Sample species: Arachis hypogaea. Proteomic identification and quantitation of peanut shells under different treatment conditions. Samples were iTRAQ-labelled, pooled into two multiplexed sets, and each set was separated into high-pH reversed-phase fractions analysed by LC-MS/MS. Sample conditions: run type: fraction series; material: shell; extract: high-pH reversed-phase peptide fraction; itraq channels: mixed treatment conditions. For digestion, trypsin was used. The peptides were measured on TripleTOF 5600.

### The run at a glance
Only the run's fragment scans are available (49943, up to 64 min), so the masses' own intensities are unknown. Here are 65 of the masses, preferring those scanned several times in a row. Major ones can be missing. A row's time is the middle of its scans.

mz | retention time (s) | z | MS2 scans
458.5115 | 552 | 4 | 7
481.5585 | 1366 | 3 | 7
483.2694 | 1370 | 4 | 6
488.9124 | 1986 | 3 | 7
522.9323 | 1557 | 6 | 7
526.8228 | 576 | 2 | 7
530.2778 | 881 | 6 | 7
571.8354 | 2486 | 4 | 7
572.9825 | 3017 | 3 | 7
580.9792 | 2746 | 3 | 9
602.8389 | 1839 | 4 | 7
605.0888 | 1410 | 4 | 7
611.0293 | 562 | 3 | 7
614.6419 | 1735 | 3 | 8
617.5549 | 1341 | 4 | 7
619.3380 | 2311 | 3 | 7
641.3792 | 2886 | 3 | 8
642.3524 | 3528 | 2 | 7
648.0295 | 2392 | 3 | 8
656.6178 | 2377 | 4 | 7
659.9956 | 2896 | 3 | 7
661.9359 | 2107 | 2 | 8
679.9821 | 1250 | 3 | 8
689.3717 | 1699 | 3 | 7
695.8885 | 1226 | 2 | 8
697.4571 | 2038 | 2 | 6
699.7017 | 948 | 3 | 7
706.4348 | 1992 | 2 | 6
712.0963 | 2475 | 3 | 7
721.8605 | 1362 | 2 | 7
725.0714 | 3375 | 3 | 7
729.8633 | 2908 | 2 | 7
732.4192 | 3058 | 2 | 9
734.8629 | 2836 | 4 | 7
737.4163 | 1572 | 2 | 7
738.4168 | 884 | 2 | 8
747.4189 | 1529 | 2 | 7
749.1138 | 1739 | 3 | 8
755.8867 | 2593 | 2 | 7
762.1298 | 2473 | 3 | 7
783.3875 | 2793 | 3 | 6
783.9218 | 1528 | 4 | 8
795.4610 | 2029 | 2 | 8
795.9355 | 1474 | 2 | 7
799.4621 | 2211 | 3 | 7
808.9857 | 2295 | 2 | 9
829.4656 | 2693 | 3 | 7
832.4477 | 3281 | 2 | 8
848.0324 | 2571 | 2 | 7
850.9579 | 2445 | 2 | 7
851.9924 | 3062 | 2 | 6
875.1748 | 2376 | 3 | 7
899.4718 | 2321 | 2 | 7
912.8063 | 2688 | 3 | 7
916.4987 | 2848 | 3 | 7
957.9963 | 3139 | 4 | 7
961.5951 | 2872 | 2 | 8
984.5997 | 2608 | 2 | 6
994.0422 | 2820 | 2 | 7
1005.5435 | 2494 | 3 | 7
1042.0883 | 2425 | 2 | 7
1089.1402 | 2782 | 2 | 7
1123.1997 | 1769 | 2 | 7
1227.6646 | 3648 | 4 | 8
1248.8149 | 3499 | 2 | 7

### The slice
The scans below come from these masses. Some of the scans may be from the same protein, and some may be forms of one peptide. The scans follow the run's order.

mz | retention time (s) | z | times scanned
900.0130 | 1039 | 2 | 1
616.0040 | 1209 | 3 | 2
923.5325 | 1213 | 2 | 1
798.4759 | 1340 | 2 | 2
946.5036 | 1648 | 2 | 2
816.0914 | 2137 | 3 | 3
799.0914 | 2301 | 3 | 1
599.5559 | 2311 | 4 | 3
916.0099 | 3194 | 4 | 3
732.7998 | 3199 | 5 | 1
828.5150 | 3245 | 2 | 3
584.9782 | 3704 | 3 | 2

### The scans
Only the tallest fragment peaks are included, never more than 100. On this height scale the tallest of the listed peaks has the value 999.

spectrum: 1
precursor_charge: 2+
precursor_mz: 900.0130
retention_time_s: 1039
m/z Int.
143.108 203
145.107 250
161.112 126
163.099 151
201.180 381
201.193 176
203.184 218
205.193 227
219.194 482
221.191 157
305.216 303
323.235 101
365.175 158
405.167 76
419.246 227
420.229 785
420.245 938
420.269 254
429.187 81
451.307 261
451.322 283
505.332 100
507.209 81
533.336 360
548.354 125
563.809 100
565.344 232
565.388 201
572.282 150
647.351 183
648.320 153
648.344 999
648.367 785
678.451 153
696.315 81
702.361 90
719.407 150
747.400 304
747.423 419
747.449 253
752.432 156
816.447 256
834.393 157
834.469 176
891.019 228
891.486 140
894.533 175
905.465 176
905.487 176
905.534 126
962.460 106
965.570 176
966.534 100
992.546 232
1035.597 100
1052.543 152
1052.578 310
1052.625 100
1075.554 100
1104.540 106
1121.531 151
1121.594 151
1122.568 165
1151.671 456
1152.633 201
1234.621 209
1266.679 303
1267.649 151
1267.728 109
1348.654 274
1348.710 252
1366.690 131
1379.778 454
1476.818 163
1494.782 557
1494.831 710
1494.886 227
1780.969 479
Candidates, best first:
#1 (itraq8)-DIDVSASELNK(itraq8) (99%)
Explained peaks: 305.216 is tag ion, 420.245 is b1, 451.322 is y1, 505.332 is a2, 533.336 is b2, 648.344 is b3, 678.451 is y3, 747.423 is b4, 816.447 is b5-H2O, 834.469 is b5, 891.019 is precursor-H2O++, 891.486 is precursor-NH3++, 894.533 is y5, 905.487 is b6, 965.570 is y6, 992.546 is b7, 1052.578 is y7, 1121.594 is b8, 1151.671 is y8, 1266.679 is y9, 1348.710 is b10, 1379.778 is y10

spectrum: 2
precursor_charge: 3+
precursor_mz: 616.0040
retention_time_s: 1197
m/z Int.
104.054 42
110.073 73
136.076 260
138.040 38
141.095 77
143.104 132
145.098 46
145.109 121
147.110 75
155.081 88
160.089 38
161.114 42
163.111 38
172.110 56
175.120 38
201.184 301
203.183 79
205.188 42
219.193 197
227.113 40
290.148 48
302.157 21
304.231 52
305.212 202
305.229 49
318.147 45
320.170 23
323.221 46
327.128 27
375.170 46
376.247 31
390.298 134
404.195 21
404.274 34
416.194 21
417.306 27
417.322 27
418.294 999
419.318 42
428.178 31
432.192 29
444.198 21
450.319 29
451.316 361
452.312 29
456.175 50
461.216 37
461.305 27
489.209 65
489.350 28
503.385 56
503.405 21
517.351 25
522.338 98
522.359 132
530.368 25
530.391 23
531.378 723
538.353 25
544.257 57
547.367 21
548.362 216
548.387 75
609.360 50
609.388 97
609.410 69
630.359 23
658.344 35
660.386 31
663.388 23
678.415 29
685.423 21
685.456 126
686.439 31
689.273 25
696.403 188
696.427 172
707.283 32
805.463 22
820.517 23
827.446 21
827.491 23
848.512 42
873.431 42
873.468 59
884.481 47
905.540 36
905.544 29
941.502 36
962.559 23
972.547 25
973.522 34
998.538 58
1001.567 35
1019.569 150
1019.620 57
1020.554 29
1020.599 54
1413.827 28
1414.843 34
Candidates, best first:
#1 (itraq8)-IIPGYGGGMSSAK(itraq8) (99%)
Explained peaks: 104.054 is imm. M, 136.076 is imm. Y, 155.081 is int(PG), 305.212 is tag ion, 318.147 is int(PGY), 390.298 is a1, 418.294 is b1, 451.316 is y1, 489.209 is int(PGYGGG), 503.385 is a2, 522.359 is y2, 531.378 is b2, 609.388 is y3, 658.344 is y11++, 678.415 is y4-H2O, 685.456 is b4, 696.427 is y4, 820.517 is a5, 827.446 is y5, 848.512 is b5, 884.481 is y6, 905.540 is b6, 941.502 is y7, 962.559 is b7, 998.538 is y8, 1001.567 is b8-H2O, 1019.569 is b8

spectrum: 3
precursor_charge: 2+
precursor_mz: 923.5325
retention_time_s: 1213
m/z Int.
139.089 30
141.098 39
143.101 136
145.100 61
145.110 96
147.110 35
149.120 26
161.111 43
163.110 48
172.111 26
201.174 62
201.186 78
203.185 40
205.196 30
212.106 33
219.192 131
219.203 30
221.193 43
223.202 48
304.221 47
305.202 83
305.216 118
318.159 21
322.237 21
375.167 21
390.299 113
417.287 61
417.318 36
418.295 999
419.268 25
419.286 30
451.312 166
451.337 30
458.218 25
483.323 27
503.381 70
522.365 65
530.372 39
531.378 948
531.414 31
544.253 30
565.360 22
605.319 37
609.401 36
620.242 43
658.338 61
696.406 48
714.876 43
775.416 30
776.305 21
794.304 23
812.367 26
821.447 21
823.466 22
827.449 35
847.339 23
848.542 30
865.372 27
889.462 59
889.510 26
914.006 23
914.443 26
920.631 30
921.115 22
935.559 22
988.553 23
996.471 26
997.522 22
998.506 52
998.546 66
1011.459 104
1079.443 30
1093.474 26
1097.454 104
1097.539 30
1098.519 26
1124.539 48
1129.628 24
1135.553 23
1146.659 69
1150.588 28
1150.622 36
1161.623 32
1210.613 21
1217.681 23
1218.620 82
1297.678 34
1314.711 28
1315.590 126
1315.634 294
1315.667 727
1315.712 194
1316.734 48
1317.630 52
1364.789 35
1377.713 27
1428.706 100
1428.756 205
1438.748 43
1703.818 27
The same neutral mass as scan 2, in a different charge state and at about the same time. Shared peaks include scan 2's b1, b2, y1, y2, y5 and y11++.
Candidates, best first:
#1 (itraq8)-IIPGYGGGMSSAK(itraq8) (99%)
Explained peaks: 375.167 is int(PGYG), 390.299 is a1, 418.295 is b1, 451.312 is y1, 503.381 is a2, 522.365 is y2, 531.378 is b2, 658.338 is y11++, 696.406 is y4, 714.876 is y12++, 827.449 is y5, 998.506 is y8, 1150.622 is b9, 1218.620 is y10, 1315.667 is y11, 1377.713 is b12-H2O, 1428.756 is y12

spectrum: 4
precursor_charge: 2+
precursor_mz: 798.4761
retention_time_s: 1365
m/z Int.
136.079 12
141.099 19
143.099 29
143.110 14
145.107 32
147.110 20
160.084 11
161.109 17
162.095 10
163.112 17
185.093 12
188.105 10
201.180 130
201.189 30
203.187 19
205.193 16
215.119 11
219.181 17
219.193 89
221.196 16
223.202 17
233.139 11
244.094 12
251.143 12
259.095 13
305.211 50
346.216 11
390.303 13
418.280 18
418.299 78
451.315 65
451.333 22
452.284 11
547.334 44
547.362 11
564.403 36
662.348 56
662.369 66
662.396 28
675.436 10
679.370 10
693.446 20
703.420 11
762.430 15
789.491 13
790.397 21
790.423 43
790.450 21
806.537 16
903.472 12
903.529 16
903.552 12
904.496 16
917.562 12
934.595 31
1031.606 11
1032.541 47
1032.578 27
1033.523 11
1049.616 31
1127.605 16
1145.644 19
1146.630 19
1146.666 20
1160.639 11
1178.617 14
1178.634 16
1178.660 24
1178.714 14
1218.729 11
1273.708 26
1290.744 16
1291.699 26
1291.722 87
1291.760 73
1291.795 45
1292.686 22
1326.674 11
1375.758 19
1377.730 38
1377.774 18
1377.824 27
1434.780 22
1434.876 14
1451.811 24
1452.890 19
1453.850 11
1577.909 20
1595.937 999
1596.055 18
Candidates, best first:
#1 (itraq8)-LEDQLELK(itraq8) (99%)
Explained peaks: 305.211 is tag ion, 390.303 is a1, 418.299 is b1, 451.315 is y1, 547.334 is b2, 564.403 is y2, 662.369 is b3, 675.436 is y3-H2O, 693.446 is y3, 762.430 is a4, 789.491 is y4-NH3, 790.423 is b4, 806.537 is y4, 917.562 is y5-NH3, 934.595 is y5, 1031.606 is y6-H2O, 1032.541 is b6, 1032.578 is y6-NH3, 1049.616 is y6, 1127.605 is b7-H2O, 1145.644 is b7, 1160.639 is y7-H2O, 1178.660 is y7

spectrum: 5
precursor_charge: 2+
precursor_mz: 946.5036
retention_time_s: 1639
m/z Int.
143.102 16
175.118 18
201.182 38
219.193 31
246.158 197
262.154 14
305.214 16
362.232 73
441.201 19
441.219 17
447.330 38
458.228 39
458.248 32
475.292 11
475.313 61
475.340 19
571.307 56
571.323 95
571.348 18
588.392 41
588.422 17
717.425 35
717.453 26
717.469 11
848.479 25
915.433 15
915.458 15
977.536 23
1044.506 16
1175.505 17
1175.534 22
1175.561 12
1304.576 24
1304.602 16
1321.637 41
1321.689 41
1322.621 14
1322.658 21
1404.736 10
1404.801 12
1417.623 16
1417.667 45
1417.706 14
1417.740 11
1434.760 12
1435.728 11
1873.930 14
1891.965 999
Candidates, best first:
#1 (itraq8)-GIIEMETQDIPDAR (99%)
Explained peaks: 175.118 is y1, 246.158 is y2, 305.214 is tag ion, 362.232 is b1, 441.201 is y4-NH3, 447.330 is a2, 458.228 is y4, 475.313 is b2, 571.323 is y5, 588.392 is b3, 717.453 is b4, 848.479 is b5, 915.458 is y8, 977.536 is b6, 1044.506 is y9, 1175.534 is y10, 1304.576 is y11, 1321.637 is b9, 1417.667 is y12, 1417.706 is b10-NH3, 1434.760 is b10, 1891.965 is precursor

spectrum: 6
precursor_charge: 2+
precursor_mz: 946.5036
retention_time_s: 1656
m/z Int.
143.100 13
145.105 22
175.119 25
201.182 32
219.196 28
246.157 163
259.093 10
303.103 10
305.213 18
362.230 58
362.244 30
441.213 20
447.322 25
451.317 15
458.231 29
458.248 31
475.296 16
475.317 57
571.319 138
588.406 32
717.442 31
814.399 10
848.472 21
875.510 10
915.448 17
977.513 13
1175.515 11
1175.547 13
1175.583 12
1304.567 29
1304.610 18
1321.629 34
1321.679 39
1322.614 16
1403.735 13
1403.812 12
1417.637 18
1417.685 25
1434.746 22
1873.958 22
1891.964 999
Same precursor as scan 5 and at about the same time. The peaks in common include that scan's y1, y2, y4, y5, y8, y10, y11 and y12.
Candidates, best first:
#1 (itraq8)-GIIEMETQDIPDAR (99%)
Explained peaks: 175.119 is y1, 246.157 is y2, 305.213 is tag ion, 362.230 is b1, 441.213 is y4-NH3, 447.322 is a2, 458.231 is y4, 475.317 is b2, 571.319 is y5, 588.406 is b3, 717.442 is b4, 814.399 is y7, 848.472 is b5, 915.448 is y8, 977.513 is b6, 1175.547 is y10, 1304.567 is y11, 1304.610 is b9-NH3, 1321.679 is b9, 1417.685 is y12, 1434.746 is b10, 1891.964 is precursor

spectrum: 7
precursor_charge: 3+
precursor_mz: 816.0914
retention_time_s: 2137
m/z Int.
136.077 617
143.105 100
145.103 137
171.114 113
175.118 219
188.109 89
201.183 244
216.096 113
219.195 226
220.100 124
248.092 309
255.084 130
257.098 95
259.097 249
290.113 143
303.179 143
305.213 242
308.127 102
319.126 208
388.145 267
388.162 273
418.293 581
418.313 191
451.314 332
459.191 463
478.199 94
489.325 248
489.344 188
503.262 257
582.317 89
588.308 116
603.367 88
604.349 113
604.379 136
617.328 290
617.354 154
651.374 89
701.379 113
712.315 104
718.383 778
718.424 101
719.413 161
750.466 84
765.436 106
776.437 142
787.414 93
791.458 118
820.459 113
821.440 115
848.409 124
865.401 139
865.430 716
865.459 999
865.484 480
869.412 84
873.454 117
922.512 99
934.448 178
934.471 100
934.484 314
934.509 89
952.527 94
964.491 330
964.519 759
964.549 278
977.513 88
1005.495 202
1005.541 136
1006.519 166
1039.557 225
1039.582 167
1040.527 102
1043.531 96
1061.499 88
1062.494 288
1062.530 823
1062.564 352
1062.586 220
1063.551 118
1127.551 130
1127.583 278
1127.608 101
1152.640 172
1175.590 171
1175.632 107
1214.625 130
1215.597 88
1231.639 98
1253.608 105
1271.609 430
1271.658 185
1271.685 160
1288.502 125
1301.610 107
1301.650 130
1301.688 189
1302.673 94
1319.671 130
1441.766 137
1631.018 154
Candidates, best first:
#1 (itraq8)-IANDTN(deam)AGLGSYVFTNSIQR (75%)
#2 (itraq8)-IAN(deam)DTNAGLGSYVFTNSIQR (25%)
The doubt is over which residue is modified.
Explained peaks (first sequence): 136.077 is imm. Y, 175.118 is y1, 303.179 is y2, 305.213 is tag ion, 418.293 is b1, 489.325 is b2, 603.367 is b3, 617.328 is y5, 701.379 is b4-NH3, 718.383 is y6, 865.459 is y7, 934.484 is b6, 964.519 is y8, 1062.530 is b8, 1127.583 is y9, 1175.632 is b9, 1214.625 is y10, 1215.597 is b10-NH3, 1253.608 is y11-H2O, 1271.658 is y11, 1301.650 is b11-H2O, 1302.673 is b11-NH3, 1319.671 is b11, 1441.766 is y13

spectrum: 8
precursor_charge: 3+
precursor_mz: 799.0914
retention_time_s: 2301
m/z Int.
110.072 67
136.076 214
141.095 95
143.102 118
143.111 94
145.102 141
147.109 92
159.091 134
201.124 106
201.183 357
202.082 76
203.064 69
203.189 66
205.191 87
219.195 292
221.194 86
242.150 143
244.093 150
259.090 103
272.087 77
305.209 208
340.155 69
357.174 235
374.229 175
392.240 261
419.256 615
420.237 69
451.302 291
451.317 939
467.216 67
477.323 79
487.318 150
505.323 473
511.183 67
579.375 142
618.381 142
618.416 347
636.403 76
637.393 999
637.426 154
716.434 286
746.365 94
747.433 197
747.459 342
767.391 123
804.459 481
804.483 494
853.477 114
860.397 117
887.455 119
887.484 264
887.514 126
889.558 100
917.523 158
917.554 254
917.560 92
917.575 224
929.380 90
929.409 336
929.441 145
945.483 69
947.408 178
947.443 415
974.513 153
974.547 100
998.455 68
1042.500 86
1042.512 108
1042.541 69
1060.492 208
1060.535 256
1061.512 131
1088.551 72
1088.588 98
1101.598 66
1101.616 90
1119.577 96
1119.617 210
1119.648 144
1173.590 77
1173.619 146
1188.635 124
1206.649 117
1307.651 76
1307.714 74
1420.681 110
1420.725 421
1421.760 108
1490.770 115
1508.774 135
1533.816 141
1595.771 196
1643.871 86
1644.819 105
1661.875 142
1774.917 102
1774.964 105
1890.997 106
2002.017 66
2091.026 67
Candidates, best first:
#1 (itraq8)-SILEGLSDSTNSSYWK(itraq8) (99%)
Explained peaks: 136.076 is imm. Y, 159.091 is imm. W, 392.240 is b1, 451.317 is y1, 487.318 is b2-H2O, 505.323 is b2, 618.416 is b3, 637.393 is y2, 747.459 is b4, 804.483 is b5, 887.484 is y4, 889.558 is a6, 917.560 is b6, 974.513 is y5, 1088.551 is y6, 1101.616 is b8-H2O, 1119.617 is b8, 1188.635 is b9-H2O, 1206.649 is b9, 1307.714 is b10, 1421.760 is b11, 1490.770 is b12-H2O, 1508.774 is b12
Apparently also in the isolation window: (itraq8)-NPDDGGSIIQDLQISTMFTHHQK(itraq8) (4+, m/z 798.42): 579.375 is y2, 716.434 is y3, 746.365 is b4, 860.397 is b6, 1420.725 is y9, 1533.816 is y10, 1661.875 is y11, 1774.964 is y12

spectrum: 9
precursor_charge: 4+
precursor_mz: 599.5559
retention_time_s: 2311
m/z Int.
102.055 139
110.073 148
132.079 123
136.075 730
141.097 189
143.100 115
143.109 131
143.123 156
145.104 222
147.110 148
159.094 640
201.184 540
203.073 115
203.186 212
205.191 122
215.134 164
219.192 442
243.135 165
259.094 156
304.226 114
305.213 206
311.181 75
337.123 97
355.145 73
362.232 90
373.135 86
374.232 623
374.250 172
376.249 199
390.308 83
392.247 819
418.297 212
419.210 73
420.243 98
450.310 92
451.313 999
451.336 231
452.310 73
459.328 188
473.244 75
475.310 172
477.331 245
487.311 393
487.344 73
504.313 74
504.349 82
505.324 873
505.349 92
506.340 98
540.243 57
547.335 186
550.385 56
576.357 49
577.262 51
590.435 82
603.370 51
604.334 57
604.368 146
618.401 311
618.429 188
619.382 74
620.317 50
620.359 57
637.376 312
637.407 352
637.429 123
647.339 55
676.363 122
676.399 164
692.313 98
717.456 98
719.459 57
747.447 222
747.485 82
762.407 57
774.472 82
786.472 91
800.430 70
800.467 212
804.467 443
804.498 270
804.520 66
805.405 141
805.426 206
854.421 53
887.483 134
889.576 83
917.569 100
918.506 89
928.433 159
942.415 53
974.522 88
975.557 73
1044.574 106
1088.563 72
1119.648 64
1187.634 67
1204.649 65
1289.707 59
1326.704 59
Same neutral mass as scan 8, in a different charge state and at about the same time. Shared peaks include scan 8's b4, b5, b6, y1, y2, y4, y5 and y6.
Candidates, best first:
#1 (itraq8)-SILEGLSDSTNSSYWK(itraq8) (99%)
Explained peaks: 102.055 is imm. E, 136.075 is imm. Y, 159.094 is imm. W, 305.213 is tag ion, 392.247 is b1, 451.313 is y1, 477.331 is a2, 487.311 is b2-H2O, 505.324 is b2, 618.401 is b3, 619.382 is y2-H2O, 620.359 is y2-NH3, 637.407 is y2, 719.459 is a4, 747.447 is b4, 786.472 is b5-H2O, 800.467 is y3, 804.467 is b5, 887.483 is y4, 917.569 is b6, 974.522 is y5, 1088.563 is y6, 1289.707 is b10-H2O

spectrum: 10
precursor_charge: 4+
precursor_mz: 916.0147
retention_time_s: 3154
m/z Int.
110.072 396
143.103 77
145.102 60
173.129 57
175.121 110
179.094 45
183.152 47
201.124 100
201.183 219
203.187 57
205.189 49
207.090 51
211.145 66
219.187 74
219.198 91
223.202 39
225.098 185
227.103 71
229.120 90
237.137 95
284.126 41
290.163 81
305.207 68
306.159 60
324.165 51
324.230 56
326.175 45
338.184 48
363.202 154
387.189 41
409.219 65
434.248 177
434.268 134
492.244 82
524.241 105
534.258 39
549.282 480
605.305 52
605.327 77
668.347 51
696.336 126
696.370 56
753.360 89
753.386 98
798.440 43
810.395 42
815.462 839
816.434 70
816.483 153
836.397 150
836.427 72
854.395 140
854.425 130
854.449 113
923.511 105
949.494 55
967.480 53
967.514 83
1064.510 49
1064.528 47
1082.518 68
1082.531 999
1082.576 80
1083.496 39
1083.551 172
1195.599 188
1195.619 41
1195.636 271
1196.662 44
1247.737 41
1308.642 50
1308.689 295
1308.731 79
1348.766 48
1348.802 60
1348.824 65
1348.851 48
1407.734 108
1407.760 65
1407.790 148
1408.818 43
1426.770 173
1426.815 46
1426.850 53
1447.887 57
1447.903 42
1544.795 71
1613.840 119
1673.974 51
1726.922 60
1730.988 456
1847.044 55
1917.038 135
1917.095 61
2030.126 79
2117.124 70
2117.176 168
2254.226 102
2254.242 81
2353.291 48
Candidates, best first:
#1 (itraq8)-EDFGTIDILVHSLAN(deam)GPEVTK(itraq8)PLLETSR (90%)
Explained peaks: 110.072 is imm. H, 173.129 is int(SL-CO), 175.121 is y1, 201.124 is int(SL), 207.090 is int(HS-H2O), 211.145 is int(PL), 225.098 is int(HS), 227.103 is int(PE), 229.120 is int(ID), 237.137 is int(VH), 284.126 is int(GPE), 324.165 is int(VHS), 324.230 is int(PLL), 338.184 is int(HSL), 363.202 is y3, 387.189 is int(GTID), 409.219 is int(HSLA), 434.248 is b1, 492.244 is y4, 549.282 is b2, 605.327 is y5, 668.347 is a3, 753.360 is b4, 798.440 is y7-NH3, 815.462 is y7, 816.434 is b12++, 836.397 is b5-H2O, 854.425 is b5, 923.511 is y14++, 949.494 is b6-H2O, 967.514 is b6, 1064.528 is b7-H2O, 1082.531 is b7, 1195.619 is b8, 1308.689 is b9, 1348.802 is y9, 1407.760 is b10, 1447.887 is y10, 1613.840 is b12-H2O, 1673.974 is y12, 1726.922 is b13-H2O, 1730.988 is y13, 1917.038 is y15, 2030.126 is y16, 2117.176 is y17, 2254.242 is y18, 2353.291 is y19

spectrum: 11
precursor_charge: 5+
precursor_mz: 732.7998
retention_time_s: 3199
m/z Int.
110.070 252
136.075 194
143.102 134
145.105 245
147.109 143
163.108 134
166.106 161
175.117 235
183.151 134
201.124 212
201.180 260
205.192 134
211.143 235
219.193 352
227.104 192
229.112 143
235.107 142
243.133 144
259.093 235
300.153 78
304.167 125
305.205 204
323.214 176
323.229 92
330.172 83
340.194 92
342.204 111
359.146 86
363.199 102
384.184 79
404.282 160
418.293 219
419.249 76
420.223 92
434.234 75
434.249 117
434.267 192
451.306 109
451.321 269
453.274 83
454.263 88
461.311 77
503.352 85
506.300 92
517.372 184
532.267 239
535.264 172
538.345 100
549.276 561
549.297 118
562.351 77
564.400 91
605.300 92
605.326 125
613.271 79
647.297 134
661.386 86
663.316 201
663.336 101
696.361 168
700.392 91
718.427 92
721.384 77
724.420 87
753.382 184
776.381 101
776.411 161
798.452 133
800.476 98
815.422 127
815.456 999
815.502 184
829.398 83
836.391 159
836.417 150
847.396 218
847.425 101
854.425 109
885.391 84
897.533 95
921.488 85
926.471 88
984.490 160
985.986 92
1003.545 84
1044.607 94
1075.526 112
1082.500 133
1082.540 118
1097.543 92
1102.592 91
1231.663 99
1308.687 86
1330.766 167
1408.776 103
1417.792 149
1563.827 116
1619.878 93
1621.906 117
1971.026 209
Relative to scan 10, the neutral mass is about 1.07 Da lighter. The peaks in common include scan 10's b2, b5, b7, b9, y1, y3, y5 and y7.
Candidates, best first:
#1 (itraq8)-EDFGTIDILVHSLANGPEVTK(itraq8)PLLETSR (90%)
Explained peaks: 110.070 is imm. H, 175.117 is y1, 342.204 is int(IDI), 363.199 is y3, 434.249 is b1, 453.274 is int(PLLE), 549.276 is b2, 605.326 is y5, 696.361 is b3, 700.392 is y6-H2O, 753.382 is b4, 815.456 is y7, 836.417 is b5-H2O, 854.425 is b5, 1082.540 is b7, 1308.687 is b9

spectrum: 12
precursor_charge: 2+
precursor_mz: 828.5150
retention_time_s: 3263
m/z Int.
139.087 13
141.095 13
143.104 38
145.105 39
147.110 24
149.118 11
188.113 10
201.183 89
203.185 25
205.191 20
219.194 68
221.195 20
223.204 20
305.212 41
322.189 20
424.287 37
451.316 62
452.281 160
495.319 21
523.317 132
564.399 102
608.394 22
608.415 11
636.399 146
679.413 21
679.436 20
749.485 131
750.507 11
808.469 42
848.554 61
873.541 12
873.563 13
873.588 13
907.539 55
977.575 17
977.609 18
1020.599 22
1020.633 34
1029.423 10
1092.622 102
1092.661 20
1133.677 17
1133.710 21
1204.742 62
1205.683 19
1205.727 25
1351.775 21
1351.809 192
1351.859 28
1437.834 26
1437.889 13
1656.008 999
Candidates, best first:
#1 (itraq8)-FALLVEDLK(itraq8) (99%)
Explained peaks: 305.212 is tag ion, 424.287 is a1, 451.316 is y1, 452.281 is b1, 495.319 is a2, 523.317 is b2, 564.399 is y2, 608.415 is a3, 636.399 is b3, 679.436 is y3, 749.485 is b4, 808.469 is y4, 848.554 is b5, 907.539 is y5, 977.609 is b6, 1020.633 is y6, 1092.622 is b7, 1133.710 is y7, 1204.742 is y8, 1656.008 is precursor

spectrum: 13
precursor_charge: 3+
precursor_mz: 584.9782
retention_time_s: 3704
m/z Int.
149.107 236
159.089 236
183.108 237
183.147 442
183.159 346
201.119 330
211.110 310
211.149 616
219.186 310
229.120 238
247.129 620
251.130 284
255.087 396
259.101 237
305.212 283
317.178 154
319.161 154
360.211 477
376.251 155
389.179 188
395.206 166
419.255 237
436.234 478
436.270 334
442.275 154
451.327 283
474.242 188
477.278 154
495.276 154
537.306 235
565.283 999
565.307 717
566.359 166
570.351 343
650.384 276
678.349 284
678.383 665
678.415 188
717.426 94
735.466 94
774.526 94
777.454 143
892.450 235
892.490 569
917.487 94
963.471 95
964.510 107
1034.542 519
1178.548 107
Candidates, best first: unidentified

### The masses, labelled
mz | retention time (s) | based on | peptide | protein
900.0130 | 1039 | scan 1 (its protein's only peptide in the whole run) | (itraq8)-DIDVSASELNK(itraq8) | RNase III domain-containing protein (A0A445EQ59) (rests on one peptide)
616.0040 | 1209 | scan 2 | (itraq8)-IIPGYGGGMSSAK(itraq8) | ENR1-3
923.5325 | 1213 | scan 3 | (itraq8)-IIPGYGGGMSSAK(itraq8) | ENR1-3
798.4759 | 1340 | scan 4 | (itraq8)-LEDQLELK(itraq8) | ATP synthase 24 kDa subunit, mitochondrial (A0A445DS79)
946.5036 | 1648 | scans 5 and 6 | (itraq8)-GIIEMETQDIPDAR | ATP synthase 24 kDa subunit, mitochondrial (A0A445DS79)
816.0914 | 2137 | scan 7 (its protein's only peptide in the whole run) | (itraq8)-IANDTN(deam)AGLGSYVFTNSIQR (site uncertain) | Succinate-semialdehyde dehydrogenase (A0A445CEU3) (rests on one peptide)
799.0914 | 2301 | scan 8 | (itraq8)-SILEGLSDSTNSSYWK(itraq8) | V-type proton ATPase subunit C (A0A445CTJ8)
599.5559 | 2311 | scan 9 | (itraq8)-SILEGLSDSTNSSYWK(itraq8) | V-type proton ATPase subunit C (A0A445CTJ8)
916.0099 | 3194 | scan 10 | (itraq8)-EDFGTIDILVHSLAN(deam)GPEVTK(itraq8)PLLETSR | ENR1-3
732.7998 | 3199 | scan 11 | (itraq8)-EDFGTIDILVHSLANGPEVTK(itraq8)PLLETSR | ENR1-3
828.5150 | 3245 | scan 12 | (itraq8)-FALLVEDLK(itraq8) | Glutaredoxin-dependent peroxiredoxin (Q06H32)
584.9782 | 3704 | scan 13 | unlabelled | -

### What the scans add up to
- Scans 2, 3, 10 and 11: 2 peptides of Enoyl-[acyl-carrier-protein] reductase [NADH], chloroplastic (ENR1-3, D8KXZ8). These scans cover residues 197-224 and 266-278 of its 389 residues.
- Scans 4, 5 and 6: 2 peptides of ATP synthase 24 kDa subunit, mitochondrial (Ahy_A03g011981, A0A445DS79). These scans cover residues 106-119 and 191-198 of its 241 residues.